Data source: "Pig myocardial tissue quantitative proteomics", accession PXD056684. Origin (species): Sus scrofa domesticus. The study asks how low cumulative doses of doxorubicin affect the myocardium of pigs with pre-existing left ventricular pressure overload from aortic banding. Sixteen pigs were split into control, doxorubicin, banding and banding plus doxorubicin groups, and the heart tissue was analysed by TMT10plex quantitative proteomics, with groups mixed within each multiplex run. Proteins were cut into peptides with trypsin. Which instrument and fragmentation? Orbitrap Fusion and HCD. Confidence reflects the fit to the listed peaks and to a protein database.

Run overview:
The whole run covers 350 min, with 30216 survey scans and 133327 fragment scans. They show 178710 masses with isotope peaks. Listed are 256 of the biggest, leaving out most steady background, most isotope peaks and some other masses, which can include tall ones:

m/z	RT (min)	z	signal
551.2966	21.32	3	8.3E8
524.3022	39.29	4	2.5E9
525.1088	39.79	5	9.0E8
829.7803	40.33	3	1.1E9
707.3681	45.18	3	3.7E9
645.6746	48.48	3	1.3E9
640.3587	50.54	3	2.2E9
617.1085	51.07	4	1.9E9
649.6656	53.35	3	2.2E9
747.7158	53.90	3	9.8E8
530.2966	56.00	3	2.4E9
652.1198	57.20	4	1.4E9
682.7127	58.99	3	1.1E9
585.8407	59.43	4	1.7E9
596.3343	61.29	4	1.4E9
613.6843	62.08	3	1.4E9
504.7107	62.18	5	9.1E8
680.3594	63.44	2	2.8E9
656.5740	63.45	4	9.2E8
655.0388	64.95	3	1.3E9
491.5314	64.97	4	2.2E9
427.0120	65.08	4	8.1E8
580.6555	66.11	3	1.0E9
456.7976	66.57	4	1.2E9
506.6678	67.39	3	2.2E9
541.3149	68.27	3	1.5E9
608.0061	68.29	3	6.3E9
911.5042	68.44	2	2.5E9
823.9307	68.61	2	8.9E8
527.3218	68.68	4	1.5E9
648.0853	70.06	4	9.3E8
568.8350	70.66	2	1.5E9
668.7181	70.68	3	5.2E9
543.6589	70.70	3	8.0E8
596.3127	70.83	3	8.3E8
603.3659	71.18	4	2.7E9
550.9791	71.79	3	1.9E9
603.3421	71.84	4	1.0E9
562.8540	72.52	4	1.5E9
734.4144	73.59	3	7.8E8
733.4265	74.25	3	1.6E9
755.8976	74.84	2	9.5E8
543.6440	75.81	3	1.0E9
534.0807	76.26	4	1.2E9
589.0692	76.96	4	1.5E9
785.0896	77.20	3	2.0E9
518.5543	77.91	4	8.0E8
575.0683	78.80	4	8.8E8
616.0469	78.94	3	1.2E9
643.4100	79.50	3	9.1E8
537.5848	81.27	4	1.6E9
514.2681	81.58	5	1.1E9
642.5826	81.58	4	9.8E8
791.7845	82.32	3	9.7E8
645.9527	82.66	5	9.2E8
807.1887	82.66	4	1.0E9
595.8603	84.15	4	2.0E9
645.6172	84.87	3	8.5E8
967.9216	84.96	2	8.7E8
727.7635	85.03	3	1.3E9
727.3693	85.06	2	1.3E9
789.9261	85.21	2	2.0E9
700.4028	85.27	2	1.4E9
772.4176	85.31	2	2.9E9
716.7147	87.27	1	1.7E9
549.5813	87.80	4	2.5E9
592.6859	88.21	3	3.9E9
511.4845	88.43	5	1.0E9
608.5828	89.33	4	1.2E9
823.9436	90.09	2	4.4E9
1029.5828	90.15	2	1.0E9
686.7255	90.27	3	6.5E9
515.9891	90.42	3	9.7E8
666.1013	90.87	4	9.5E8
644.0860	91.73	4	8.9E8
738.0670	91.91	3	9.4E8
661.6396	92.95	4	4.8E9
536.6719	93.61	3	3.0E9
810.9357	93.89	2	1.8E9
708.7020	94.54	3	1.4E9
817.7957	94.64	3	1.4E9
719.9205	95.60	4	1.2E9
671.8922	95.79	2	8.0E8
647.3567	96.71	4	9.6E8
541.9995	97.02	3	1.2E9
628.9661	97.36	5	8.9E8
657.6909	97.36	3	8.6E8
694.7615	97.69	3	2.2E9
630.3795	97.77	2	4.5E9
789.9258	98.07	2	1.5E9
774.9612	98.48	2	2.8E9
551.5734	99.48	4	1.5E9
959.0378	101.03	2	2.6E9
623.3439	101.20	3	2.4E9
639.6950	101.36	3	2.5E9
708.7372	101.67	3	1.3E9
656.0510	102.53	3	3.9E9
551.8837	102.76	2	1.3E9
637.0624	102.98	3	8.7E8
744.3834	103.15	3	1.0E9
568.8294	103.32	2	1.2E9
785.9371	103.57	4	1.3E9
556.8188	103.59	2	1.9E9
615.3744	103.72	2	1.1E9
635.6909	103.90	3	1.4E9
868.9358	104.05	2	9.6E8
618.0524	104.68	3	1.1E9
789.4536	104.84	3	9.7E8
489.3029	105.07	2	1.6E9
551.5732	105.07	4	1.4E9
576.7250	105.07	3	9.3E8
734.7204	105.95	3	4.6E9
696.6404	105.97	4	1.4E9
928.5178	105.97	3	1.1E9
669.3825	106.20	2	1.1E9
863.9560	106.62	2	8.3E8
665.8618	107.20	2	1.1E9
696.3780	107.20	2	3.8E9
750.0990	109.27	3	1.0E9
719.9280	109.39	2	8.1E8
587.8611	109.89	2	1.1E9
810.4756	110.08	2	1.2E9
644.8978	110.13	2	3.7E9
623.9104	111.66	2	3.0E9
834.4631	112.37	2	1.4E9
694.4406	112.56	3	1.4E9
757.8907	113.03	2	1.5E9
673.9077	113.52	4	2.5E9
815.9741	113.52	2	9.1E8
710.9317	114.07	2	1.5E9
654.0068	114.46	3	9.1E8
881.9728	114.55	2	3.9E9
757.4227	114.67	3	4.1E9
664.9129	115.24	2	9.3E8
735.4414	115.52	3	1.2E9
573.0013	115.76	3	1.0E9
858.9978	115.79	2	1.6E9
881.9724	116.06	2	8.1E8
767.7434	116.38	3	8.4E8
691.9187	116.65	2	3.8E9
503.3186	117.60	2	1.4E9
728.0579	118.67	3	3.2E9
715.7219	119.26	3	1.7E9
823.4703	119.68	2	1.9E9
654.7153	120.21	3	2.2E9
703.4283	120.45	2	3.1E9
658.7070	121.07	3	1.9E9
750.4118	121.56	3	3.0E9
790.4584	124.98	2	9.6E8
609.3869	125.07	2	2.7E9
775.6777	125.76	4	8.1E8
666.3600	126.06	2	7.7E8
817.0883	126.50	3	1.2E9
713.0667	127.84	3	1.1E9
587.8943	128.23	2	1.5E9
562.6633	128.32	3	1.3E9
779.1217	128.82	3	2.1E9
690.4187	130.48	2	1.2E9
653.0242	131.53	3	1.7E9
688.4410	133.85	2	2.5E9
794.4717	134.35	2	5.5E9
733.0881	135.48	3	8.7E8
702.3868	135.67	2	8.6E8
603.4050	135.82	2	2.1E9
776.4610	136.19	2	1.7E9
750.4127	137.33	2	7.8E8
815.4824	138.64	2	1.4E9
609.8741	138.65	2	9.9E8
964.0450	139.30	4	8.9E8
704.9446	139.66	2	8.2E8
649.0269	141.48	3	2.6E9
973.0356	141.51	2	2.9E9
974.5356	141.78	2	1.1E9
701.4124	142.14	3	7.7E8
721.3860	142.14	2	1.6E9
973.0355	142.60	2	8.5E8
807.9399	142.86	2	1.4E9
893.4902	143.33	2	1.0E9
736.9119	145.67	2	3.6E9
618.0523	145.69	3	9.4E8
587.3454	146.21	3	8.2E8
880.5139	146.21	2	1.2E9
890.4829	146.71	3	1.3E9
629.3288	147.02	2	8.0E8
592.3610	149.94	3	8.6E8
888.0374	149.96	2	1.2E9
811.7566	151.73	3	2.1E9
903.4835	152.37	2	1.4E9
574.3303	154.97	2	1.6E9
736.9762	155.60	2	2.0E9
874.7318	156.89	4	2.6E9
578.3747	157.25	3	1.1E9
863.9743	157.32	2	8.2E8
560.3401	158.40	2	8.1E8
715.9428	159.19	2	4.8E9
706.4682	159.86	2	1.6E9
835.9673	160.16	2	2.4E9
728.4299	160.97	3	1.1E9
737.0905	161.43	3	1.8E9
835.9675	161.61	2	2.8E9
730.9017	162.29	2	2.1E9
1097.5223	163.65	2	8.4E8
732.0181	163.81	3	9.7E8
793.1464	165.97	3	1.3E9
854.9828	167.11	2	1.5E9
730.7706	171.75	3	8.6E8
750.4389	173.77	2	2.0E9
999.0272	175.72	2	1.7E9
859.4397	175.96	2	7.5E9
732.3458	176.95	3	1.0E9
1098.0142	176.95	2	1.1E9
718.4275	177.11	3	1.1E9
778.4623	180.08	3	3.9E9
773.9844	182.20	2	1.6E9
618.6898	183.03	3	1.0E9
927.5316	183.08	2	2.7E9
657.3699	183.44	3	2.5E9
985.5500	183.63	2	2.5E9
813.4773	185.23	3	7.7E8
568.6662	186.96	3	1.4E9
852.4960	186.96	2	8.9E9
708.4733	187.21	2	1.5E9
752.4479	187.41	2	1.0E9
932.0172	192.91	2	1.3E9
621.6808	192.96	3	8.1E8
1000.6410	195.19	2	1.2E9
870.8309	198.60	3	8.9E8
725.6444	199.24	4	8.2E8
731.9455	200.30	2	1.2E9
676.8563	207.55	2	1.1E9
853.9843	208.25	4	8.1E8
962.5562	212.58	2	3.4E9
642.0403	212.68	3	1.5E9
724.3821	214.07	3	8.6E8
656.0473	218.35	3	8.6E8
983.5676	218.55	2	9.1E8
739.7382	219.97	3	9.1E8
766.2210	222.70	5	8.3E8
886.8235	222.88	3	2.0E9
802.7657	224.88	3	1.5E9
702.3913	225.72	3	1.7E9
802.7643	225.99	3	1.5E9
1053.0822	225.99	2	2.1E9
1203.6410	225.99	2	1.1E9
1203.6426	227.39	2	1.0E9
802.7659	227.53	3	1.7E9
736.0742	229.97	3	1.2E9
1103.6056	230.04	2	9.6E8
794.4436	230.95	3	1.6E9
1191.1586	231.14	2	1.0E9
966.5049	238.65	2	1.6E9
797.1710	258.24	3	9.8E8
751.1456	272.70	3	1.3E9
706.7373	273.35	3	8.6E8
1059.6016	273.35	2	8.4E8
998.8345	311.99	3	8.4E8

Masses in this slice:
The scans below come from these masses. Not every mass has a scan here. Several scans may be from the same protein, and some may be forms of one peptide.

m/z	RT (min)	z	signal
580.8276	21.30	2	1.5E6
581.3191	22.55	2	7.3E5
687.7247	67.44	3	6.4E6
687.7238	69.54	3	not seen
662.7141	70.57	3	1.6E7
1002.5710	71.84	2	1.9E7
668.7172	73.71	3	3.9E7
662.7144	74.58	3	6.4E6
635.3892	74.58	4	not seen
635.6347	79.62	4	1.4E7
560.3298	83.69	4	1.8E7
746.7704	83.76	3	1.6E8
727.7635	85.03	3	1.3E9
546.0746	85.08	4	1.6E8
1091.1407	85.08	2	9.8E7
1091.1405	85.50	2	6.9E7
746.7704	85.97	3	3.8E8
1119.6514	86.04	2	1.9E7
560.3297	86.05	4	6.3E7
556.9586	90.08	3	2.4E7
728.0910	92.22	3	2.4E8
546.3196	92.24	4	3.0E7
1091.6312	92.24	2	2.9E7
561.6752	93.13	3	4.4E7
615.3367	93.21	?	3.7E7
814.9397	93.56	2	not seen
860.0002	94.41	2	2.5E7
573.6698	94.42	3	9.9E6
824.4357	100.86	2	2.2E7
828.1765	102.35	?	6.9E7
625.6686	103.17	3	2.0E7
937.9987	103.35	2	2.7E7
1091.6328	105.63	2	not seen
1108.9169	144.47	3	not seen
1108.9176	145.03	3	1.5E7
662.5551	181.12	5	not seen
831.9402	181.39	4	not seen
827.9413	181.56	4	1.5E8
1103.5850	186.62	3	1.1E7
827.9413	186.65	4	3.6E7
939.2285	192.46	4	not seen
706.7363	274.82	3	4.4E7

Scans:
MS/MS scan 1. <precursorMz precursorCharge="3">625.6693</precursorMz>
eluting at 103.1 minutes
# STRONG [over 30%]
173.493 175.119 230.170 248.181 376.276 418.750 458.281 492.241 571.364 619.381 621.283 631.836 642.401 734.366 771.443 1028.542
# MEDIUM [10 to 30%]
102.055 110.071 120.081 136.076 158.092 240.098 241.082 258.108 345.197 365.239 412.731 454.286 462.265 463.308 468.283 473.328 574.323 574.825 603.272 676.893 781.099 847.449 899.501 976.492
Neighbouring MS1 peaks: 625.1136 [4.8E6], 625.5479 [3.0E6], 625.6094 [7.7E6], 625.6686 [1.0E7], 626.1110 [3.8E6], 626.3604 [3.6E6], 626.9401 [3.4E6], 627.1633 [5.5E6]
Suggested sequence: [TMT6plex]-K[Succinyl]LAEQELIETSER
Match probability: 90%
Other candidates: none close
Peaks accounted for: 102.055 (immonium E); 158.092 (y1-NH3); 175.119 (y1); 230.170 (whole tag); 240.098 (int(EQ-H2O)); 258.108 (int(EQ)); 458.281 (b1); 492.241 (y4); 571.364 (b2); 603.272 (y5-H2O); 621.283 (y5); 642.401 (b3); 734.366 (y6); 771.443 (b4); 847.449 (y7); 899.501 (b5); 976.492 (y8); 1028.542 (b6)

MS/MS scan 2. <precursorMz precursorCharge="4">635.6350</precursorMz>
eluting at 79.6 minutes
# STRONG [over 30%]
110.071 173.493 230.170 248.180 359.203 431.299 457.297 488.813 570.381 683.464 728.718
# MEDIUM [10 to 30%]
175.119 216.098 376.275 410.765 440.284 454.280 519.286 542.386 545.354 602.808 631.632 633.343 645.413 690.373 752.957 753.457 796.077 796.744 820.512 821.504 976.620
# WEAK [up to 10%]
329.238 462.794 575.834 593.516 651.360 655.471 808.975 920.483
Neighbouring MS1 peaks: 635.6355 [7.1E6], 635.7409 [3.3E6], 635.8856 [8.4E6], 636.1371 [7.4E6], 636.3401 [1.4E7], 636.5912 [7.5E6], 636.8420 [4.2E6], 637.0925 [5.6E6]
Suggested sequence: [TMT6plex]-VQLLHSQNTSLIN[Deamidated]QK[TMT6plex]K[TMT6plex]
Match probability: 95%
Other candidates: none close
Peaks accounted for: 110.071 (immonium H); 216.098 (int(SQ)); 230.170 (whole tag); 329.238 (b1); 376.275 (y1); 410.765 (b5++); 431.299 (y3++); 454.280 (b6++); 457.297 (b2); 488.813 (y4++); 542.386 (a3); 545.354 (y5++); 570.381 (b3); 645.413 (y7++); 655.471 (a4); 683.464 (b4); 752.957 (y9++); 753.457 (y9++ 13C); 976.620 (y4)

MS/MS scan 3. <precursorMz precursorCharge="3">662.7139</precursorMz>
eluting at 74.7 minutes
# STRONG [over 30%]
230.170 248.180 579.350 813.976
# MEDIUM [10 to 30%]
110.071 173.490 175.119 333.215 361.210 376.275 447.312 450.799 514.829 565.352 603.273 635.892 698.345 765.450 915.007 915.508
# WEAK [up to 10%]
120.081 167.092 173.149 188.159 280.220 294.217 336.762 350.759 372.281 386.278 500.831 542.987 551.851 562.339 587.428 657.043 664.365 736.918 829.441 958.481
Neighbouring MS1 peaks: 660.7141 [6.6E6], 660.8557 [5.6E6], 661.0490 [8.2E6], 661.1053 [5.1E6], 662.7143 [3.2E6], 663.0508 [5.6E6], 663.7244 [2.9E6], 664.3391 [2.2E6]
Suggested sequence: [TMT6plex]-K[TMT6plex]LAEQELIETSE[Dehydrated]R
Match probability: 35%
Other candidates: [TMT6plex]-K[TMT6plex]LAEQELIE[Dehydrated]TSER, 35%; [TMT6plex]-K[TMT6plex]LAEQELIETS[Dehydrated]ER, 10%; [TMT6plex]-K[TMT6plex]LAEQELIET[Dehydrated]SER, 10%
Peaks accounted for, assuming the first: 175.119 (y1); 230.170 (whole tag); 294.217 (b1++); 350.759 (b2++); 386.278 (b3++); 450.799 (b4++); 514.829 (b5++); 579.350 (b6++); 587.428 (b1); 603.273 (y5); 635.892 (b7++); 657.043 (parent-NH3+++); 698.345 (y6-H2O); 829.441 (y7); 958.481 (y8)

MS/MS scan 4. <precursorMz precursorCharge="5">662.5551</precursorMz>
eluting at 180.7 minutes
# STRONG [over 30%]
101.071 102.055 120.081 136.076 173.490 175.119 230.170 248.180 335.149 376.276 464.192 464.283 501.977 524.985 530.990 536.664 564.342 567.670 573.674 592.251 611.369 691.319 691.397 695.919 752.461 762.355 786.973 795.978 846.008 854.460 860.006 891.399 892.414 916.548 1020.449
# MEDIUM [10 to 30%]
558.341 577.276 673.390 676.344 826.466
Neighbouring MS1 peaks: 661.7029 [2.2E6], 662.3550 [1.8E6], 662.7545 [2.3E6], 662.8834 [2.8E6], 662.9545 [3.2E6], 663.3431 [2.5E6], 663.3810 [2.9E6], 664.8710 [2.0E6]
Suggested sequence: [TMT6plex]-K[TMT6plex]K[TMT6plex]MEADLSQLQTEVEEAVQEC[Carbamidomethyl]R
Match probability: 99%
Other candidates: none close
Peaks accounted for: 101.071 (immonium Q); 102.055 (immonium E); 175.119 (y1); 230.170 (whole tag); 335.149 (y2); 464.192 (y3); 464.283 (b6+++); 501.977 (b7+++); 530.990 (b8+++); 573.674 (b9+++); 592.251 (y4); 611.369 (b10+++); 691.319 (y5); 695.919 (b6++); 752.461 (b7++); 762.355 (y6); 786.973 (b8-H2O++); 795.978 (b8++); 860.006 (b9++); 891.399 (y7); 916.548 (b10++); 1020.449 (y8)

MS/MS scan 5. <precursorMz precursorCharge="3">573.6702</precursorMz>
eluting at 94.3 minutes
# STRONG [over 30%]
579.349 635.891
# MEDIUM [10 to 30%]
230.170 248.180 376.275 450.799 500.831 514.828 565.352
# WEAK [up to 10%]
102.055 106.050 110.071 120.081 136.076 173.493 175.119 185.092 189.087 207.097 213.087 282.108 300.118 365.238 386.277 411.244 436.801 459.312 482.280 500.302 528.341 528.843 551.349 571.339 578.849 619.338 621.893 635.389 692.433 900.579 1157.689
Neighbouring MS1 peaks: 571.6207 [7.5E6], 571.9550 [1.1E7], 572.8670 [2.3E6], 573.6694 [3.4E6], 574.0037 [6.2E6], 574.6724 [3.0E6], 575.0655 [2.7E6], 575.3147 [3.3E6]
Suggested sequence: [TMT6plex]-K[TMT6plex]LAEQELIETS
Match probability: 99%
Other candidates: none close
Peaks accounted for: 102.055 (immonium E); 106.050 (y1); 189.087 (y2-H2O); 207.097 (y2); 230.170 (whole tag); 386.277 (b3++); 450.799 (b4++); 514.828 (b5++); 579.349 (b6++); 635.891 (b7++); 692.433 (b8++); 1157.689 (b6)

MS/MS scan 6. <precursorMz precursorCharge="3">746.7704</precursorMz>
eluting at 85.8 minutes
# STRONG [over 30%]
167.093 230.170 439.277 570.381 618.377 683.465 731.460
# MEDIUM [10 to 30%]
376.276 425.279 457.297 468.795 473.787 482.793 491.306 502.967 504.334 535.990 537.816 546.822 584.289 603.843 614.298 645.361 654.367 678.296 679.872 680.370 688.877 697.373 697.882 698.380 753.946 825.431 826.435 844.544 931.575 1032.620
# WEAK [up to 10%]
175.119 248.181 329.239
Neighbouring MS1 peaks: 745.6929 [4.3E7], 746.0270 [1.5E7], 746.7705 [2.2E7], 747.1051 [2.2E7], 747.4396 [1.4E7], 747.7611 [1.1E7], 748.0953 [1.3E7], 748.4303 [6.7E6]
Against scan 2, this peptide measures about 301.22 Da lighter. The peaks in common include scan 2's b1, b2, b3, b4 and y1.
Suggested sequence: [TMT6plex]-VQLLH[Carbamidomethyl]SQNTSLINQK[TMT6plex]
Match probability: 90%
Other candidates: none close
Peaks accounted for: 230.170 (whole tag); 329.239 (b1); 376.276 (y1); 439.277 (b5++); 457.297 (b2); 473.787 (b6-H2O++); 482.793 (b6++); 504.334 (y2); 537.816 (b7-H2O++); 546.822 (b7++); 570.381 (b3); 603.843 (b8++); 618.377 (y3); 645.361 (b9-H2O++); 654.367 (b9++); 683.465 (b4); 688.877 (b10-H2O++); 697.882 (b10++); 698.380 (b10++ 13C); 731.460 (y4); 844.544 (y5); 931.575 (y6); 1032.620 (y7)

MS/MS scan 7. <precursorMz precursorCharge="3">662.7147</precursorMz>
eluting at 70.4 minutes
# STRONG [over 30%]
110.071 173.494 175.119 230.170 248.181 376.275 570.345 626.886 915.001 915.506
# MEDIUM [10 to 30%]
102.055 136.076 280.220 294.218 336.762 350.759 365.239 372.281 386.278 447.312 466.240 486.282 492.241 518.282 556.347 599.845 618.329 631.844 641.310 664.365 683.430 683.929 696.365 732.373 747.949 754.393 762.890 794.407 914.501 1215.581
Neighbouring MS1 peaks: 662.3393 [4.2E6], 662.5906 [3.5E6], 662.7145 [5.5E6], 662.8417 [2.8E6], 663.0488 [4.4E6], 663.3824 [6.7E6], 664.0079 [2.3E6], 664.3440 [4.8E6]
Suggested sequence: [TMT6plex]-K[TMT6plex]LAE[Dehydrated]QELIETSER
Match probability: 45%
Other candidates: [TMT6plex]-K[TMT6plex]LAEQE[Dehydrated]LIETSER, 45%
Peaks accounted for, assuming the first: 102.055 (immonium E); 175.119 (y1); 230.170 (whole tag); 294.218 (b1++); 350.759 (b2++); 386.278 (b3++); 492.241 (y4); 570.345 (b6++); 626.886 (b7++); 683.430 (b8++); 683.929 (b8++ 13C); 747.949 (b9++); 1215.581 (y10)

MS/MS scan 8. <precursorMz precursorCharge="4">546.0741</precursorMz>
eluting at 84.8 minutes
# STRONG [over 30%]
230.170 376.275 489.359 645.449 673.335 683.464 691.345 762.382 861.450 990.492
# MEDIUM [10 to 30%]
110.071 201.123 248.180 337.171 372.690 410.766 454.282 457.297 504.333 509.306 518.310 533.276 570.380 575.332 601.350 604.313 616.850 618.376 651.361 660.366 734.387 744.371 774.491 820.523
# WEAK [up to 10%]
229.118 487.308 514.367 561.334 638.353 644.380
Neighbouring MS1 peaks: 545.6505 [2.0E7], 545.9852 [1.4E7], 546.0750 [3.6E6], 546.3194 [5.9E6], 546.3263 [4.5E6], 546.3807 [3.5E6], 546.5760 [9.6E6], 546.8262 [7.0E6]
Relative to scan 6, the neutral mass is about 57.02 Da lighter. The peaks in common include that scan's b2, b3, b4, y1, y2 and y3. Shifted by that mass, divided by the ion's charge: scan 6's b5++ to 410.766, b6++ to 454.282, b7++ to 518.310, b8++ to 575.332.
Suggested sequence: [TMT6plex]-VQLLHSQNTSLINQK[TMT6plex]
Match probability: 99%
Other candidates: none close
Peaks accounted for: 110.071 (immonium H); 230.170 (whole tag); 376.275 (y1); 410.766 (b5++); 454.282 (b6++); 457.297 (b2); 487.308 (y2-NH3); 504.333 (y2); 509.306 (b7-H2O++); 518.310 (b7++); 570.380 (b3); 575.332 (b8++); 601.350 (y3-NH3); 616.850 (b9-H2O++); 618.376 (y3); 660.366 (b10-H2O++); 683.464 (b4); 820.523 (b5)
Likely co-fragmented peptide: [TMT6plex]-DSTASAVEVGLK[TMT6plex] (3+), giving 489.359 (y2); 533.276 (b3); 604.313 (b4); 645.449 (y4); 691.345 (b5); 762.382 (b6); 774.491 (y5); 861.450 (b7); 990.492 (b8)

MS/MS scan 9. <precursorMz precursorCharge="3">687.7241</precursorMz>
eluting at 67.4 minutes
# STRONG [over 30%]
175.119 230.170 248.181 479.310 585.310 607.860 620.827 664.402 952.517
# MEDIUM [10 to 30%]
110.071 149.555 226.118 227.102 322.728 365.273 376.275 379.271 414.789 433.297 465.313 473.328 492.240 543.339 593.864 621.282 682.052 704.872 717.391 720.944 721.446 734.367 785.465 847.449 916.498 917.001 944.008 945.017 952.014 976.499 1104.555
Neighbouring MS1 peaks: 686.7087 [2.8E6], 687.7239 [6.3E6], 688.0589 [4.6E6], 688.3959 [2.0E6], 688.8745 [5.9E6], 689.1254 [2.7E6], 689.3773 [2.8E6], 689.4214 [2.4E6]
Suggested sequence: unidentified

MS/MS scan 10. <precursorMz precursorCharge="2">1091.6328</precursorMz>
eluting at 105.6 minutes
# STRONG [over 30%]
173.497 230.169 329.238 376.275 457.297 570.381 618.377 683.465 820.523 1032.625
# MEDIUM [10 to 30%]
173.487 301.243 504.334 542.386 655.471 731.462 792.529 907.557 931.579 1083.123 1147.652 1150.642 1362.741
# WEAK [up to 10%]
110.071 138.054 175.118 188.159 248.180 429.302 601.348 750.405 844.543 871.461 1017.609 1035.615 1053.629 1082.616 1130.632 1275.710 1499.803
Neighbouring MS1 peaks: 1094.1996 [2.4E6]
Compared with scan 8, the neutral mass is about 0.98 Da heavier. The peaks in common include that scan's b2, b3, b4, b5, y1, y2 and y3.
Suggested sequence: [TMT6plex]-VQLLHSQN[Deamidated]TSLINQK[TMT6plex]
Match probability: 99%
Other candidates: none close
Peaks accounted for: 110.071 (immonium H); 230.169 (whole tag); 301.243 (a1); 329.238 (b1); 376.275 (y1); 429.302 (a2); 457.297 (b2); 504.334 (y2); 542.386 (a3); 570.381 (b3); 601.348 (y3-NH3); 618.377 (y3); 655.471 (a4); 683.465 (b4); 731.462 (y4); 750.405 (y11++); 792.529 (a5); 820.523 (b5); 844.543 (y5); 907.557 (b6); 931.579 (y6); 1017.609 (b7-H2O); 1032.625 (y7); 1035.615 (b7); 1083.123 (parent-NH3++); 1130.632 (y8-NH3); 1147.652 (y8); 1150.642 (b8); 1275.710 (y9); 1362.741 (y10); 1499.803 (y11)

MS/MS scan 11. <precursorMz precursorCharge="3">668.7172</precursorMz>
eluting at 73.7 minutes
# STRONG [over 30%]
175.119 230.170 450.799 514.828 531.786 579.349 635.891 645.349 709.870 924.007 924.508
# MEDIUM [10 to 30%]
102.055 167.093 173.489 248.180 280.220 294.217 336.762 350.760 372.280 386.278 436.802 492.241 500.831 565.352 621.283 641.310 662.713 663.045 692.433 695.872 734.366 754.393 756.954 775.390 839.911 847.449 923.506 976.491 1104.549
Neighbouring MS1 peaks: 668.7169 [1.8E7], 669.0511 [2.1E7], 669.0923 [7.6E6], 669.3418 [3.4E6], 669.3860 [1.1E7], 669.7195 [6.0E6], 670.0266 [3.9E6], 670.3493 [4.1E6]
Compared with scan 1, the neutral mass is about 129.14 Da heavier. Shared peaks include scan 1's y1, y4, y5, y6, y7 and y8.
Suggested sequence: [TMT6plex]-K[TMT6plex]LAEQELIETSER
Match probability: 99%
Other candidates: none close
Peaks accounted for: 102.055 (immonium E); 175.119 (y1); 230.170 (whole tag); 294.217 (b1++); 350.760 (b2++); 386.278 (b3++); 450.799 (b4++); 492.241 (y4); 514.828 (b5++); 579.349 (b6++); 621.283 (y5); 635.891 (b7++); 662.713 (parent-H2O+++); 663.045 (parent-NH3+++); 692.433 (b8++); 734.366 (y6); 756.954 (b9++); 847.449 (y7); 976.491 (y8); 1104.549 (y9)

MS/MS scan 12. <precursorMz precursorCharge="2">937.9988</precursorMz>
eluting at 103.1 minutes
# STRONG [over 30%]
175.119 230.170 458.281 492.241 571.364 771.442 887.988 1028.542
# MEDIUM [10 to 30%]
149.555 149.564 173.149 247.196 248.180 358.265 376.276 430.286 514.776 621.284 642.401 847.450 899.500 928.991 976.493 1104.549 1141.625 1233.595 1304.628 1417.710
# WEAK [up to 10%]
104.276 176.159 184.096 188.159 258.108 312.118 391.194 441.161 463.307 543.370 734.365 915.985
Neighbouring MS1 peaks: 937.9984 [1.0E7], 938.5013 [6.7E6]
Same neutral mass as scan 1, at another charge and at about the same time. The peaks in common include that scan's b5, b6, y1, y4, y5, y6, y7 and y8.
Suggested sequence: [TMT6plex]-K[Succinyl]LAEQELIETSER
Match probability: 90%
Other candidates: none close
Peaks accounted for: 175.119 (y1); 230.170 (whole tag); 258.108 (int(EQ)); 391.194 (y3); 430.286 (a1); 458.281 (b1); 492.241 (y4); 514.776 (b6++); 543.370 (a2); 571.364 (b2); 621.284 (y5); 642.401 (b3); 734.365 (y6); 771.442 (b4); 847.450 (y7); 899.500 (b5); 928.991 (parent-H2O++); 976.493 (y8); 1028.542 (b6); 1104.549 (y9); 1141.625 (b7); 1233.595 (y10); 1304.628 (y11); 1417.710 (y12)

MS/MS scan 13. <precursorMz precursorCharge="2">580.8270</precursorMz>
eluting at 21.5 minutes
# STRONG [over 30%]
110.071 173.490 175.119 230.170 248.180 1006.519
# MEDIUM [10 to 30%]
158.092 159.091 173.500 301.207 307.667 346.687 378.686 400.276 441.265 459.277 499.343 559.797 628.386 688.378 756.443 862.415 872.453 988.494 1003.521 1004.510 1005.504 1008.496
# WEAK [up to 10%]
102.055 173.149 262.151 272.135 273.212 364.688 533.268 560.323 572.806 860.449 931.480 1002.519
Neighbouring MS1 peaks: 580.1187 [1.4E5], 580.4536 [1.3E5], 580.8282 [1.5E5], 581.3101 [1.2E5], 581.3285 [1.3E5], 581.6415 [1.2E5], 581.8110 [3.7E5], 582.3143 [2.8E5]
Suggested sequence: [TMT6plex]-AVVEQTER
Match probability: 99%
Other candidates: none close
Peaks accounted for: 102.055 (immonium E); 158.092 (y1-NH3); 175.119 (y1); 230.170 (whole tag); 273.212 (a1); 301.207 (b1); 400.276 (b2); 499.343 (b3); 533.268 (y4); 628.386 (b4); 756.443 (b5); 860.449 (y7)
Likely co-fragmented peptide: [TMT6plex]-AGTTQWNR (2+), giving 459.277 (b3); 560.323 (b4); 688.378 (b5); 862.415 (y7)

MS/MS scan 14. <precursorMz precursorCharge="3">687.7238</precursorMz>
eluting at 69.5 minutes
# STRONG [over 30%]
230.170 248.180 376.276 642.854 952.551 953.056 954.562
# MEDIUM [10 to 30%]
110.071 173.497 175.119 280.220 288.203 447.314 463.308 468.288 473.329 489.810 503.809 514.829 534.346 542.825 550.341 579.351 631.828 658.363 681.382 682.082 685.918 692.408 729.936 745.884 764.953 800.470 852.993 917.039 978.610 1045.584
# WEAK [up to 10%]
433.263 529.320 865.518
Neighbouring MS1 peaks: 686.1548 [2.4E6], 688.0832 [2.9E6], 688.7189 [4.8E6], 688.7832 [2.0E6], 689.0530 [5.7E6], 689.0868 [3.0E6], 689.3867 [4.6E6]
Suggested sequence: [TMT6plex]-K[TMT6plex]LAEQELIETSE[Carbamidomethyl]R
Match probability: 20%
Other candidates: [TMT6plex]-K[TMT6plex]LAEQELIE[Carbamidomethyl]TSER, 20%; other, 60%
Peaks accounted for, assuming the first: 175.119 (y1); 230.170 (whole tag); 514.829 (b5++); 579.351 (b6++)

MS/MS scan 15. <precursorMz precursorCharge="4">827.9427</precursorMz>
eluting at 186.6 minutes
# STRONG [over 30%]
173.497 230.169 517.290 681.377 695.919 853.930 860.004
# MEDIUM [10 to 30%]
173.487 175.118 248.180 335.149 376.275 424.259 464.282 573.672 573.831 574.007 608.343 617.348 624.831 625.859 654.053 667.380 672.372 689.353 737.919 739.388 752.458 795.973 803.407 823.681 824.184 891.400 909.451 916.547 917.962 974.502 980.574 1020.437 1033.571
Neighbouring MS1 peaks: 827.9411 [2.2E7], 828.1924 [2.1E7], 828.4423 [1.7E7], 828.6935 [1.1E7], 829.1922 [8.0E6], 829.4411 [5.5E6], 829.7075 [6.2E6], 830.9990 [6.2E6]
Same neutral mass as scan 4, in a different charge state, but 6 min later. Shared peaks include that scan's b8++, b9++, b9+++, b10++, y1, y2, y7 and y8.
Suggested sequence: [TMT6plex]-K[TMT6plex]K[TMT6plex]MEADLSQLQTEVEEAVQEC[Carbamidomethyl]R
Match probability: 90%
Other candidates: none close
Peaks accounted for: 175.118 (y1); 230.169 (whole tag); 335.149 (y2); 464.282 (b6+++); 573.672 (b9+++); 574.007 (b9+++ 13C); 654.053 (b11+++); 695.919 (b6++); 752.458 (b7++); 795.973 (b8++); 823.681 (parent-NH3++++); 860.004 (b9++); 891.400 (y7); 916.547 (b10++); 980.574 (b11++); 1020.437 (y8)

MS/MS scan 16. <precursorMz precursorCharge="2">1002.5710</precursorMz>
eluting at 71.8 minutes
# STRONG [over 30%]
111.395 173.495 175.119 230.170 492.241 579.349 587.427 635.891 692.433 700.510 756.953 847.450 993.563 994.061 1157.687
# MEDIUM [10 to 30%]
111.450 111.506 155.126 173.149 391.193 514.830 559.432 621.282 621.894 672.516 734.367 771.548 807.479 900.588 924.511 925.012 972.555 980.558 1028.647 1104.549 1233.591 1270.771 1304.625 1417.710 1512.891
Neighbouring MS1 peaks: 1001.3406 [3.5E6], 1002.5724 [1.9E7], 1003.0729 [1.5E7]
Same neutral mass as scan 11, in a different charge state, but 2 min earlier. The peaks in common include that scan's b8++, b9++, y1, y4, y5, y6, y7 and y9.
Suggested sequence: [TMT6plex]-K[TMT6plex]LAEQELIETSER
Match probability: 99%
Other candidates: none close
Peaks accounted for: 175.119 (y1); 230.170 (whole tag); 391.193 (y3); 492.241 (y4); 559.432 (a1); 579.349 (b6++); 587.427 (b1); 621.282 (y5); 635.891 (b7++); 672.516 (a2); 692.433 (b8++); 700.510 (b2); 734.367 (y6); 756.953 (b9++); 771.548 (b3); 807.479 (b10++); 847.450 (y7); 900.588 (b4); 993.563 (parent-H2O++); 994.061 (parent-NH3++); 1028.647 (b5); 1104.549 (y9); 1157.687 (b6); 1233.591 (y10); 1270.771 (b7); 1304.625 (y11); 1417.710 (y12); 1512.891 (b9)

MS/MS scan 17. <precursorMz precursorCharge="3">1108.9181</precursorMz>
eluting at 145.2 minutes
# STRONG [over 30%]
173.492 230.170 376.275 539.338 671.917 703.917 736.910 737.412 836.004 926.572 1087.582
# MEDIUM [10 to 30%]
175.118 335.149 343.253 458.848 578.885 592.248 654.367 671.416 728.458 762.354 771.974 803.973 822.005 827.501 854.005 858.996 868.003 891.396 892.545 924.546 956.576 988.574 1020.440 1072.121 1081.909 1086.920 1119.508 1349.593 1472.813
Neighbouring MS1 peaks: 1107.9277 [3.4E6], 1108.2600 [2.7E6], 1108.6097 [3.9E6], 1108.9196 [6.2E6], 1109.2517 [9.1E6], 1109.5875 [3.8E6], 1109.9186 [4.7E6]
Relative to scan 15, this peptide measures about 15.99 Da heavier. Recurring here: scan 15's y1, y2, y7 and y8. Moved by the same mass, divided by the ion's charge: scan 15's b6++ to 703.917, b8++ to 803.973, b9++ to 868.003, b10++ to 924.546, b11++ to 988.574.
Suggested sequence: [TMT6plex]-K[TMT6plex]K[TMT6plex]M[Oxidation]EADLSQLQTEVEEAVQEC[Carbamidomethyl]R
Match probability: 99%
Other candidates: none close
Peaks accounted for: 175.118 (y1); 230.170 (whole tag); 335.149 (y2); 592.248 (y4); 703.917 (b6++); 762.354 (y6); 803.973 (b8++); 858.996 (b9-H2O++); 868.003 (b9++); 891.396 (y7); 924.546 (b10++); 988.574 (b11++); 1020.440 (y8); 1087.582 (parent-CH4SO+++); 1119.508 (y9); 1349.593 (y11)

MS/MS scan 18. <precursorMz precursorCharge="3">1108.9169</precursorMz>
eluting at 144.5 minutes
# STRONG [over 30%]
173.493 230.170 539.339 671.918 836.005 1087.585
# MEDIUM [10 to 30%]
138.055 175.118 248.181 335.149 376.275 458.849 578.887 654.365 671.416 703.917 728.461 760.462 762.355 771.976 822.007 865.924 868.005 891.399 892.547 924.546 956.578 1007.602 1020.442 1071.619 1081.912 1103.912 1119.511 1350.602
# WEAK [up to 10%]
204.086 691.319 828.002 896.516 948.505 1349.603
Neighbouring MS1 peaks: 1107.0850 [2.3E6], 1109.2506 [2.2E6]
The same precursor as scan 17. The peaks in common include scan 17's b10++, y1, y2, y6, y7, y8, y9 and y11.
Suggested sequence: [TMT6plex]-K[TMT6plex]K[TMT6plex]M[Oxidation]EADLSQLQTEVEEAVQEC[Carbamidomethyl]R
Match probability: 99%
Other candidates: none close
Peaks accounted for: 175.118 (y1); 230.170 (whole tag); 335.149 (y2); 691.319 (y5); 703.917 (b6++); 760.462 (b7++); 762.355 (y6); 868.005 (b9++); 891.399 (y7); 924.546 (b10++); 1020.442 (y8); 1087.585 (parent-CH4SO+++); 1119.511 (y9); 1349.603 (y11); 1350.602 (y11 13C)

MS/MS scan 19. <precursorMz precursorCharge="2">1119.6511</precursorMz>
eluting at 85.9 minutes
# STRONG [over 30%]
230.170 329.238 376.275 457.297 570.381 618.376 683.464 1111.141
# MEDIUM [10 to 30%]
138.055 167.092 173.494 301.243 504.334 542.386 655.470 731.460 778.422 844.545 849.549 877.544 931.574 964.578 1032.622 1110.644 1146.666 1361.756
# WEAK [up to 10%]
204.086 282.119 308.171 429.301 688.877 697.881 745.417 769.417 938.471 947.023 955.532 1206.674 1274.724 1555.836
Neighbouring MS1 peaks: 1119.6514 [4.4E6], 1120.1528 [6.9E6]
Same neutral mass as scan 6, at another charge and at about the same time. Recurring here: that scan's b10++, y1, y2, y3, y4, y5, y6 and y7.
Suggested sequence: [TMT6plex]-VQLLH[Carbamidomethyl]SQNTSLINQK[TMT6plex]
Match probability: 90%
Other candidates: none close
Peaks accounted for: 230.170 (whole tag); 282.119 (int(H[Carbamidomethyl]S)); 301.243 (a1); 308.171 (int(LH[Carbamidomethyl])); 329.238 (b1); 376.275 (y1); 429.301 (a2); 457.297 (b2); 504.334 (y2); 542.386 (a3); 570.381 (b3); 618.376 (y3); 655.470 (a4); 683.464 (b4); 688.877 (b10-H2O++); 697.881 (b10++); 731.460 (y4); 745.417 (b11-H2O++); 769.417 (y11-H2O++); 778.422 (y11++); 844.545 (y5); 849.549 (a5); 877.544 (b5); 931.574 (y6); 947.023 (y14-NH3++); 955.532 (y14++); 964.578 (b6); 1032.622 (y7); 1110.644 (parent-H2O++); 1111.141 (parent-NH3++); 1146.666 (y8); 1206.674 (b8); 1274.724 (y9); 1361.756 (y10); 1555.836 (y11)

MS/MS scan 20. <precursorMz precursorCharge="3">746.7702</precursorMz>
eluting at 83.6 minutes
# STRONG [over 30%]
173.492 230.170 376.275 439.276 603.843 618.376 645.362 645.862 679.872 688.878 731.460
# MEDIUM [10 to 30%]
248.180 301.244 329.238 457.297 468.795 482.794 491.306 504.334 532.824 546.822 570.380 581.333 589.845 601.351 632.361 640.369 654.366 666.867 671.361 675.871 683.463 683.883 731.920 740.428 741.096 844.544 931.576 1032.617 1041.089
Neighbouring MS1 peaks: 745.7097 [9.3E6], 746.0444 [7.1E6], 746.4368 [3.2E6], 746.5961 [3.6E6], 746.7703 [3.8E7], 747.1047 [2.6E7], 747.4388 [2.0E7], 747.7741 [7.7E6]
The same precursor as scan 6, but 2 min earlier. The peaks in common include scan 6's b9++, y1, y2, y3, y4, y5, y6 and y7.
Suggested sequence: [TMT6plex]-VQLLH[Carbamidomethyl]SQNTSLINQK[TMT6plex]
Match probability: 90%
Other candidates: none close
Peaks accounted for: 230.170 (whole tag); 301.244 (a1); 329.238 (b1); 376.275 (y1); 439.276 (b5++); 457.297 (b2); 482.794 (b6++); 504.334 (y2); 546.822 (b7++); 570.380 (b3); 601.351 (y3-NH3); 603.843 (b8++); 618.376 (y3); 645.362 (b9-H2O++); 645.862 (b9-H2O++ 13C); 654.366 (b9++); 683.463 (b4); 688.878 (b10-H2O++); 731.460 (y4); 741.096 (parent-NH3+++); 844.544 (y5); 931.576 (y6); 1032.617 (y7)

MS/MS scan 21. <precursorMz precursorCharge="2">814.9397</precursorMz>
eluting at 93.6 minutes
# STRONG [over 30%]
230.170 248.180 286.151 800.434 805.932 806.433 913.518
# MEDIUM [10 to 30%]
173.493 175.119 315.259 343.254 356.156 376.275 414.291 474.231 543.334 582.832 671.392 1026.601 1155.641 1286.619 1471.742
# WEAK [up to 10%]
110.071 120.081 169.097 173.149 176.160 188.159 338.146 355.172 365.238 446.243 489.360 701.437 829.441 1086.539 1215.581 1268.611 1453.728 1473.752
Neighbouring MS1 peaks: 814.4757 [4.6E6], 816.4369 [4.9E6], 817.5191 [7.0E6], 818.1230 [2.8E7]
Suggested sequence: [TMT6plex]-LAEQELIETSE[Dehydrated]R
Match probability: 70%
Other candidates: [TMT6plex]-LAEQELIETS[Dehydrated]ER, 15%
Peaks accounted for, assuming the first: 175.119 (y1); 230.170 (whole tag); 286.151 (y2); 315.259 (a1); 343.254 (b1); 355.172 (y3-H2O); 356.156 (y3-NH3); 414.291 (b2); 474.231 (y4); 543.334 (b3); 671.392 (b4); 800.434 (b5); 805.932 (parent-H2O++); 806.433 (parent-H2O++ 13C); 829.441 (y7); 913.518 (b6); 1026.601 (b7); 1086.539 (y9); 1155.641 (b8); 1215.581 (y10); 1268.611 (y11-H2O); 1286.619 (y11)

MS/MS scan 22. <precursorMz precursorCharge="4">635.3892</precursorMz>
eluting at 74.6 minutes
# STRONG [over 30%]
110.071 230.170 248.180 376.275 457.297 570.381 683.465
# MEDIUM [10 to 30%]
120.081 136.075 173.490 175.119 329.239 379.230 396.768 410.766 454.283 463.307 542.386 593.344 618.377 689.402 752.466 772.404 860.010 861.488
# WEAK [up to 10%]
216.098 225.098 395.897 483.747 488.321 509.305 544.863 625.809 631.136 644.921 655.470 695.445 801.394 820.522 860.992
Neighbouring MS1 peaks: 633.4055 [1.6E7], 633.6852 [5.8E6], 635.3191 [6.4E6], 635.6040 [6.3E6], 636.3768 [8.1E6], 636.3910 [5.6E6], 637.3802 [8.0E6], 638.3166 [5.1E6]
Relative to scan 2, this peptide measures about 0.98 Da lighter. Shared peaks include scan 2's b1, b2, b3, b4, b5++, b6++ and y1. Shifted by that mass, divided by the ion's charge: that scan's y4++ to 488.321, y5++ to 544.863, y7++ to 644.921, y9++ to 752.466.
Suggested sequence: [TMT6plex]-VQLLHSQNTSLINQK[TMT6plex]K[TMT6plex]
Match probability: 99%
Other candidates: none close
Peaks accounted for: 110.071 (immonium H); 216.098 (int(SQ)); 225.098 (int(HS)); 230.170 (whole tag); 329.239 (b1); 376.275 (y1); 410.766 (b5++); 454.283 (b6++); 457.297 (b2); 488.321 (y4++); 509.305 (b7-H2O++); 542.386 (a3); 544.863 (y5++); 570.381 (b3); 631.136 (parent-NH3++++); 644.921 (y7++); 655.470 (a4); 683.465 (b4); 695.445 (y8++); 752.466 (y9++); 820.522 (b5); 860.010 (y11++)

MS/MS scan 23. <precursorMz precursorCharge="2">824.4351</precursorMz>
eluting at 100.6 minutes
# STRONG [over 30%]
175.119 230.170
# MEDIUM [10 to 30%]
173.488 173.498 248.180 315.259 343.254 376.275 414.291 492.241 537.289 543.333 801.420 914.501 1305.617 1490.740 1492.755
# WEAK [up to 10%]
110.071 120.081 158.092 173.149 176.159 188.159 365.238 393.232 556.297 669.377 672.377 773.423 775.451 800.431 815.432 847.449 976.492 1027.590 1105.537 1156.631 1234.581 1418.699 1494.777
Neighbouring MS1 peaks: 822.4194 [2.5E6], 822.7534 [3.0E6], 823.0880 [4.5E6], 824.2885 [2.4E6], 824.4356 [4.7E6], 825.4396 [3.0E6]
Compared with scan 16, the neutral mass is about 356.27 Da lighter. Shared peaks include scan 16's y1, y4 and y7. Shifted by that mass: that scan's b5 to 672.377 (b4 here), b6 to 801.420 (b5 here), b7 to 914.501 (b6 here), b9 to 1156.631 (b8 here).
Suggested sequence: [TMT6plex]-LAEQ[Deamidated]ELIETSER
Match probability: 99%
Other candidates: none close
Peaks accounted for: 158.092 (y1-NH3); 175.119 (y1); 230.170 (whole tag); 315.259 (a1); 343.254 (b1); 414.291 (b2); 492.241 (y4); 543.333 (b3); 672.377 (b4); 773.423 (a5); 801.420 (b5); 815.432 (parent-H2O++); 847.449 (y7); 914.501 (b6); 976.492 (y8); 1027.590 (b7); 1105.537 (y9); 1156.631 (b8); 1234.581 (y10); 1305.617 (y11)

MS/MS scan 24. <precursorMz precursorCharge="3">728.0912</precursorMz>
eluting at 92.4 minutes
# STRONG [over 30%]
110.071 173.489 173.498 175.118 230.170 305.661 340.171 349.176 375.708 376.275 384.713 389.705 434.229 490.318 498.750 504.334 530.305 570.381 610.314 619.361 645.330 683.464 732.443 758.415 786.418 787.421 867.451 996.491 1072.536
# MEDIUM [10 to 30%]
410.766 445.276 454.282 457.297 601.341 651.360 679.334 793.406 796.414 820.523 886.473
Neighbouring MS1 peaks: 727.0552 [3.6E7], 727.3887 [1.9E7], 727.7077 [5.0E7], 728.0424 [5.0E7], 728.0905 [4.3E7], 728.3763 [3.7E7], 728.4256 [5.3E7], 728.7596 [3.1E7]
The same neutral mass as scan 10, at another charge, but 13 min earlier. A modification may sit on another residue here, which would move the fragments between the two sites. Recurring here: that scan's b2, b3, b4, b5, y1 and y2.
Suggested sequence: [TMT6plex]-VQLLHSQNTSLIN[Deamidated]QK[TMT6plex]
Match probability: 98%
Other candidates: none close
Peaks accounted for: 110.071 (immonium H); 230.170 (whole tag); 376.275 (y1); 410.766 (b5++); 445.276 (b6-H2O++); 454.282 (b6++); 457.297 (b2); 504.334 (y2); 570.381 (b3); 619.361 (y3); 683.464 (b4); 732.443 (y4); 820.523 (b5)

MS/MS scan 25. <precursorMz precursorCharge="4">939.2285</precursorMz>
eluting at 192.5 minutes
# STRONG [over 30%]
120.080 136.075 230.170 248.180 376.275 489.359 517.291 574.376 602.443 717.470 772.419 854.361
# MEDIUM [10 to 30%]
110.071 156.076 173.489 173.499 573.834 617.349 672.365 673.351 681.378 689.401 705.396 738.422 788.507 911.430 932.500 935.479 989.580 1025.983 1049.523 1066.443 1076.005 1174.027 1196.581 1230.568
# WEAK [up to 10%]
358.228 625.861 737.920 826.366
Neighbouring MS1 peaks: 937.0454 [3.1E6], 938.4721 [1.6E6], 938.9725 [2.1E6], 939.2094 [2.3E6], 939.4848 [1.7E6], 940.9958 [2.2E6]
Suggested sequence: [TMT6plex]-K[TMT6plex]MEADLSQLQTEVEEAVQEC[Carbamidomethyl]RN[Deamidated]AEEK[TMT6plex] selected as M+1
Match probability: 85%
Other candidates: other, 15%
Peaks accounted for: 230.170 (whole tag); 376.275 (y1); 517.291 (b5++); 573.834 (b6++); 617.349 (b7++); 681.378 (b8++); 705.396 (y4); 737.920 (b9++); 738.422 (b9++ 13C); 911.430 (y13++); 1076.005 (y16++); 1196.581 (y18++)

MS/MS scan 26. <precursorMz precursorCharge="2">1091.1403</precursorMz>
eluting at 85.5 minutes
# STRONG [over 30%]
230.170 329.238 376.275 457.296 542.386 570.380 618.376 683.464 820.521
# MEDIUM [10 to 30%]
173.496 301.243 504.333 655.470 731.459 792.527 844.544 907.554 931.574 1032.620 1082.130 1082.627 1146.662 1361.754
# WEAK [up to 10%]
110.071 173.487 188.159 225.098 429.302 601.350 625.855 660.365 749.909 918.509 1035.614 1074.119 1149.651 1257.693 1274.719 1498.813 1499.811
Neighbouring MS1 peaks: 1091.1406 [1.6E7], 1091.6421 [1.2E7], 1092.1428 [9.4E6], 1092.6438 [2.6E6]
The same neutral mass as scan 8, at another charge. Recurring here: scan 8's b2, b3, b4, b5, y1, y2 and y3.
Suggested sequence: [TMT6plex]-VQLLHSQNTSLINQK[TMT6plex]
Match probability: 99%
Other candidates: none close
Peaks accounted for: 110.071 (immonium H); 225.098 (int(HS)); 230.170 (whole tag); 301.243 (a1); 329.238 (b1); 376.275 (y1); 429.302 (a2); 457.296 (b2); 504.333 (y2); 542.386 (a3); 570.380 (b3); 601.350 (y3-NH3); 618.376 (y3); 625.855 (b9++); 655.470 (a4); 660.365 (b10-H2O++); 683.464 (b4); 731.459 (y4); 749.909 (y11++); 792.527 (a5); 820.521 (b5); 844.544 (y5); 907.554 (b6); 918.509 (y14-NH3++); 931.574 (y6); 1032.620 (y7); 1035.614 (b7); 1082.130 (parent-H2O++); 1082.627 (parent-NH3++); 1146.662 (y8); 1149.651 (b8); 1257.693 (y9-NH3); 1274.719 (y9); 1361.754 (y10); 1498.813 (y11); 1499.811 (y11 13C)

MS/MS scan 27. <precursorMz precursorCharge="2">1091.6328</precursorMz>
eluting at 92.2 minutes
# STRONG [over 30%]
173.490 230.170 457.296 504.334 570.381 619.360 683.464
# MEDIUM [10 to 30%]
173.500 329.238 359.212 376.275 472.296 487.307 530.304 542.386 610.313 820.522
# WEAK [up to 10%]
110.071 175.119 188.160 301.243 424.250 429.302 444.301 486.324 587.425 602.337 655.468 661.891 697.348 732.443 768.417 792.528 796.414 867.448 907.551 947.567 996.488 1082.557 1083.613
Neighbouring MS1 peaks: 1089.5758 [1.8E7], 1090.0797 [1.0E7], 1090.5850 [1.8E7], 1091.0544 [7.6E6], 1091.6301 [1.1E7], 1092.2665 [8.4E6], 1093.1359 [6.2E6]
Same precursor as scan 10, but 13 min earlier. A modification may sit on another residue here, which would move the fragments between the two sites. Recurring here: scan 10's b1, b2, b3, b4, b5, b6, y1 and y2.
Suggested sequence: [TMT6plex]-VQLLHSQNTSLIN[Deamidated]QK[TMT6plex]
Match probability: 99%
Other candidates: none close
Peaks accounted for: 110.071 (immonium H); 230.170 (whole tag); 301.243 (a1); 329.238 (b1); 376.275 (y1); 429.302 (a2); 457.296 (b2); 486.324 (y2-H2O); 487.307 (y2-NH3); 504.334 (y2); 542.386 (a3); 570.381 (b3); 602.337 (y3-NH3); 619.360 (y3); 655.468 (a4); 683.464 (b4); 732.443 (y4); 792.528 (a5); 820.522 (b5); 907.551 (b6)

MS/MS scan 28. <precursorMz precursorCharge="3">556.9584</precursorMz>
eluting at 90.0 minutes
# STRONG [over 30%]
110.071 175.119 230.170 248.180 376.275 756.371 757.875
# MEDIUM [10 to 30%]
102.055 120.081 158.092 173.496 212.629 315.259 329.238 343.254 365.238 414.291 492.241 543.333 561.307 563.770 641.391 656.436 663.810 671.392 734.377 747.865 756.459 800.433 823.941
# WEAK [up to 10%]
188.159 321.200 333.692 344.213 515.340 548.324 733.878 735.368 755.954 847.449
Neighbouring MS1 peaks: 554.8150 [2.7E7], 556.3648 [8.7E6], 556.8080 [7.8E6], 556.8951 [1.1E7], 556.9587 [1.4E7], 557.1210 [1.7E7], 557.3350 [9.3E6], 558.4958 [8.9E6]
Relative to scan 23, this peptide measures about 21.00 Da heavier. Shared peaks include scan 23's b1, b2, b3, y1 and y4.
Suggested sequence: [TMT6plex]-LAEQELIETSER and a sodium ion in place of a proton (+21.982 Da), position not fixed by the fragments
Match probability: 90%
Other candidates: none close
Peaks accounted for: 102.055 (immonium E); 158.092 (y1-NH3); 175.119 (y1); 230.170 (whole tag); 315.259 (a1); 343.254 (b1); 414.291 (b2); 492.241 (y4); 515.340 (a3); 543.333 (b3); 563.770 (y9++); 663.810 (y11++); 671.392 (b4); 800.433 (b5)

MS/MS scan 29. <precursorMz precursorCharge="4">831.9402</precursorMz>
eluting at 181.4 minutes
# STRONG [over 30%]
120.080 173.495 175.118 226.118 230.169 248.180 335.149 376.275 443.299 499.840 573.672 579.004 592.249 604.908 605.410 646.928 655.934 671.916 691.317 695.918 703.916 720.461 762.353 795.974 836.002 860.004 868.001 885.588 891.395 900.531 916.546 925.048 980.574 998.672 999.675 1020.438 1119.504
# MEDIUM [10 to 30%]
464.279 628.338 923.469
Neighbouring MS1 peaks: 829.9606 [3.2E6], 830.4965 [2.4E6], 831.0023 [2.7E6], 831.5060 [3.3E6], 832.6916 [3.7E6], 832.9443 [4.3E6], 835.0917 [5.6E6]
Same neutral mass as scan 17, in a different charge state, but 36 min later. Recurring here: scan 17's b9++, y1, y2, y4, y6, y7, y8 and y9.
Suggested sequence: [TMT6plex]-K[TMT6plex]K[TMT6plex]M[Oxidation]EADLSQLQTEVEEAVQEC[Carbamidomethyl]R
Match probability: 80%
Other candidates: [TMT6plex]-K[TMT6plex]K[TMT6plex]MESDLTQLQSEVEEAVQEC[Carbamidomethyl]R, 10%
Peaks accounted for, assuming the first: 175.118 (y1); 230.169 (whole tag); 335.149 (y2); 579.004 (b9+++); 592.249 (y4); 691.317 (y5); 703.916 (b6++); 762.353 (y6); 868.001 (b9++); 891.395 (y7); 1020.438 (y8); 1119.504 (y9)

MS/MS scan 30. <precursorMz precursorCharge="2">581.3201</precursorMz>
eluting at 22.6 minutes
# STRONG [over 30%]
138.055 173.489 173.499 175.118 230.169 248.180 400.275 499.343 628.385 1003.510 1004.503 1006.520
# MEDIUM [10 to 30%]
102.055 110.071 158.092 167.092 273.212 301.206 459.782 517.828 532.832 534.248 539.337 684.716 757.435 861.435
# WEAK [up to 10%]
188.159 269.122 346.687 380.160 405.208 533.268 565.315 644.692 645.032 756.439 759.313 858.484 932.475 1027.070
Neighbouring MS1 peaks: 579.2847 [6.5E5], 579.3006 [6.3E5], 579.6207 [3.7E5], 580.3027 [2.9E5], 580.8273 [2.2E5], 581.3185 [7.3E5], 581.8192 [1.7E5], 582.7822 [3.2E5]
Relative to scan 13, the neutral mass is about 0.99 Da heavier. The peaks in common include scan 13's b1, b2, b3, b4 and y1. Moved by the same mass: scan 13's b5 to 757.435, y4 to 534.248, y7 to 861.435.
Suggested sequence: [TMT6plex]-AVVEQ[Deamidated]TER
Match probability: 99%
Other candidates: none close
Peaks accounted for: 102.055 (immonium E); 158.092 (y1-NH3); 175.118 (y1); 230.169 (whole tag); 273.212 (a1); 301.206 (b1); 400.275 (b2); 405.208 (y3); 499.343 (b3); 534.248 (y4); 628.385 (b4); 757.435 (b5); 861.435 (y7)

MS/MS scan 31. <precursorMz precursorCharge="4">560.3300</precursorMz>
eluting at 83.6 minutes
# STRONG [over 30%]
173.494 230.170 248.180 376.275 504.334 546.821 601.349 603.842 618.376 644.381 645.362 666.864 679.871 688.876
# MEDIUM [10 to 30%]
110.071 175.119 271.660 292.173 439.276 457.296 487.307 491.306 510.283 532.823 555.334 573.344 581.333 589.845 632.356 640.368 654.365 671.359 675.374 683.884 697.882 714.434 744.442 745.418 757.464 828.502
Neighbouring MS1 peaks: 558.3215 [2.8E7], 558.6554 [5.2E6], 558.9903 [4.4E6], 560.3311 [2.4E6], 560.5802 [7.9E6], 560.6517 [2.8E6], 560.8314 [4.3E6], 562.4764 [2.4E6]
The same neutral mass as scan 6, at another charge, but 2 min earlier. The peaks in common include that scan's b5++, b7++, b8++, b9++, b10++, y1, y2 and y3.
Suggested sequence: [TMT6plex]-VQLLH[Carbamidomethyl]SQNTSLINQK[TMT6plex]
Match probability: 70%
Other candidates: other, 30%
Peaks accounted for: 110.071 (immonium H); 230.170 (whole tag); 376.275 (y1); 439.276 (b5++); 457.296 (b2); 487.307 (y2-NH3); 504.334 (y2); 546.821 (b7++); 601.349 (y3-NH3); 603.842 (b8++); 618.376 (y3); 645.362 (b9-H2O++); 654.365 (b9++); 688.876 (b10-H2O++); 697.882 (b10++); 714.434 (y4-NH3); 745.418 (b11-H2O++)

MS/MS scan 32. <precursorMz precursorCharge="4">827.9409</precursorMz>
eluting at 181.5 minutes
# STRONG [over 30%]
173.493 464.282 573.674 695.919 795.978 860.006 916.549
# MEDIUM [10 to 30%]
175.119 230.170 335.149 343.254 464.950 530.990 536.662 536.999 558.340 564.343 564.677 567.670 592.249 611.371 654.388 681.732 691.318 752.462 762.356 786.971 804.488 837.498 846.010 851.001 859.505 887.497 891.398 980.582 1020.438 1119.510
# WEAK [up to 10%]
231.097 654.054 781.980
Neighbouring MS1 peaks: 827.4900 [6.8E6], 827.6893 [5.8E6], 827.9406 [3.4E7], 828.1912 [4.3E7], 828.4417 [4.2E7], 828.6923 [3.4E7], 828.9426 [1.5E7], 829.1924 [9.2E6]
The same neutral mass as scan 4, in a different charge state. The peaks in common include scan 4's b10+++, y1, y2, y4, y5, y6, y7 and y8.
Suggested sequence: [TMT6plex]-K[TMT6plex]K[TMT6plex]MEADLSQLQTEVEEAVQEC[Carbamidomethyl]R
Match probability: 99%
Other candidates: none close
Peaks accounted for: 175.119 (y1); 230.170 (whole tag); 231.097 (int(TE)); 335.149 (y2); 464.282 (b6+++); 530.990 (b8+++); 573.674 (b9+++); 592.249 (y4); 611.371 (b10+++); 654.054 (b11+++); 654.388 (b11+++ 13C); 691.318 (y5); 695.919 (b6++); 752.462 (b7++); 762.356 (y6); 786.971 (b8-H2O++); 795.978 (b8++); 851.001 (b9-H2O++); 860.006 (b9++); 891.398 (y7); 916.549 (b10++); 980.582 (b11++); 1020.438 (y8); 1119.510 (y9)

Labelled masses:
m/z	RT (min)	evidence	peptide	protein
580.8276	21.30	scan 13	[TMT6plex]-AVVEQTER	MYH7
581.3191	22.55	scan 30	[TMT6plex]-AVVEQ[Deamidated]TER	MYH7
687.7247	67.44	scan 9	not assigned	-
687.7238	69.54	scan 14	[TMT6plex]-K[TMT6plex]LAEQELIETSE[Carbamidomethyl]R (only a guess)	MYH7, if the peptide is right
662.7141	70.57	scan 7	[TMT6plex]-K[TMT6plex]LAE[Dehydrated]QELIETSER (site uncertain)	MYH7
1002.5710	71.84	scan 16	[TMT6plex]-K[TMT6plex]LAEQELIETSER	MYH7
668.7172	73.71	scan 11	[TMT6plex]-K[TMT6plex]LAEQELIETSER	MYH7
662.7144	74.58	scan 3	[TMT6plex]-K[TMT6plex]LAEQELIETSE[Dehydrated]R (site uncertain)	MYH7
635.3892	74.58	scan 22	[TMT6plex]-VQLLHSQNTSLINQK[TMT6plex]K[TMT6plex]	MYH7
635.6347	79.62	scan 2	[TMT6plex]-VQLLHSQNTSLIN[Deamidated]QK[TMT6plex]K[TMT6plex]	MYH7
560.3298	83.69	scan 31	[TMT6plex]-VQLLH[Carbamidomethyl]SQNTSLINQK[TMT6plex] (uncertain)	MYH7, if the peptide is right
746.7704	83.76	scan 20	[TMT6plex]-VQLLH[Carbamidomethyl]SQNTSLINQK[TMT6plex]	MYH7
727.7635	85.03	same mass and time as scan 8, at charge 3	[TMT6plex]-VQLLHSQNTSLINQK[TMT6plex]	MYH7
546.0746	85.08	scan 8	[TMT6plex]-VQLLHSQNTSLINQK[TMT6plex]	MYH7
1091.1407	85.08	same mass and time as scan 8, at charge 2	[TMT6plex]-VQLLHSQNTSLINQK[TMT6plex]	MYH7
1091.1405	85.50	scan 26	[TMT6plex]-VQLLHSQNTSLINQK[TMT6plex]	MYH7
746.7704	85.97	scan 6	[TMT6plex]-VQLLH[Carbamidomethyl]SQNTSLINQK[TMT6plex]	MYH7
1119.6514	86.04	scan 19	[TMT6plex]-VQLLH[Carbamidomethyl]SQNTSLINQK[TMT6plex]	MYH7
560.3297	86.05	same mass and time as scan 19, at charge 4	[TMT6plex]-VQLLH[Carbamidomethyl]SQNTSLINQK[TMT6plex]	MYH7
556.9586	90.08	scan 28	[TMT6plex]-LAEQELIETSER, carrying a sodium ion in place of a proton (+21.982 Da) at an undetermined site	MYH7
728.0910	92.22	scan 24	[TMT6plex]-VQLLHSQNTSLIN[Deamidated]QK[TMT6plex]	MYH7
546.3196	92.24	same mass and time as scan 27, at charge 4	[TMT6plex]-VQLLHSQNTSLIN[Deamidated]QK[TMT6plex]	MYH7
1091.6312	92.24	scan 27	[TMT6plex]-VQLLHSQNTSLIN[Deamidated]QK[TMT6plex]	MYH7
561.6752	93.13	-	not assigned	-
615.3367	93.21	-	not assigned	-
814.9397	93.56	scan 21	[TMT6plex]-LAEQELIETSE[Dehydrated]R (site uncertain)	MYH7
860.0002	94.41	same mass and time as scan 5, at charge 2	[TMT6plex]-K[TMT6plex]LAEQELIETS	MYH7
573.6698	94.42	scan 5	[TMT6plex]-K[TMT6plex]LAEQELIETS	MYH7
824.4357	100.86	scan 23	[TMT6plex]-LAEQ[Deamidated]ELIETSER	MYH7
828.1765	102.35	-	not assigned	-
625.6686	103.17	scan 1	[TMT6plex]-K[Succinyl]LAEQELIETSER	MYH7
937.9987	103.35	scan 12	[TMT6plex]-K[Succinyl]LAEQELIETSER	MYH7
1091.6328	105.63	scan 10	[TMT6plex]-VQLLHSQN[Deamidated]TSLINQK[TMT6plex]	MYH7
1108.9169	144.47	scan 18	[TMT6plex]-K[TMT6plex]K[TMT6plex]M[Oxidation]EADLSQLQTEVEEAVQEC[Carbamidomethyl]R	MYH7
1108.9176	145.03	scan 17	[TMT6plex]-K[TMT6plex]K[TMT6plex]M[Oxidation]EADLSQLQTEVEEAVQEC[Carbamidomethyl]R	MYH7
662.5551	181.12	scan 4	[TMT6plex]-K[TMT6plex]K[TMT6plex]MEADLSQLQTEVEEAVQEC[Carbamidomethyl]R	MYH7
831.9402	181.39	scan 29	[TMT6plex]-K[TMT6plex]K[TMT6plex]M[Oxidation]EADLSQLQTEVEEAVQEC[Carbamidomethyl]R (uncertain)	MYH7, if the peptide is right
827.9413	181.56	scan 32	[TMT6plex]-K[TMT6plex]K[TMT6plex]MEADLSQLQTEVEEAVQEC[Carbamidomethyl]R	MYH7
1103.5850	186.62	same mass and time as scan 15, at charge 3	[TMT6plex]-K[TMT6plex]K[TMT6plex]MEADLSQLQTEVEEAVQEC[Carbamidomethyl]R	MYH7
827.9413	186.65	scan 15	[TMT6plex]-K[TMT6plex]K[TMT6plex]MEADLSQLQTEVEEAVQEC[Carbamidomethyl]R	MYH7
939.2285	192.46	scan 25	[TMT6plex]-K[TMT6plex]MEADLSQLQTEVEEAVQEC[Carbamidomethyl]RN[Deamidated]AEEK[TMT6plex] selected as M+1	MYH7
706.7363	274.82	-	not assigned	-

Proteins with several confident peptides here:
- Scans 1, 2, 3, 4, 5, 6, 7, 8, 10, 11, 12, 13, 15, 16, 17, 18, 19, 20, 21, 22, 23, 24, 25, 26, 27, 28, 30 and 32: 8 peptides of Myosin-7 (MYH7, P79293). These scans cover residues 1690-1697 and 1700-1754 of its 1935 residues. Scans 14, 29 and 31 may belong here too.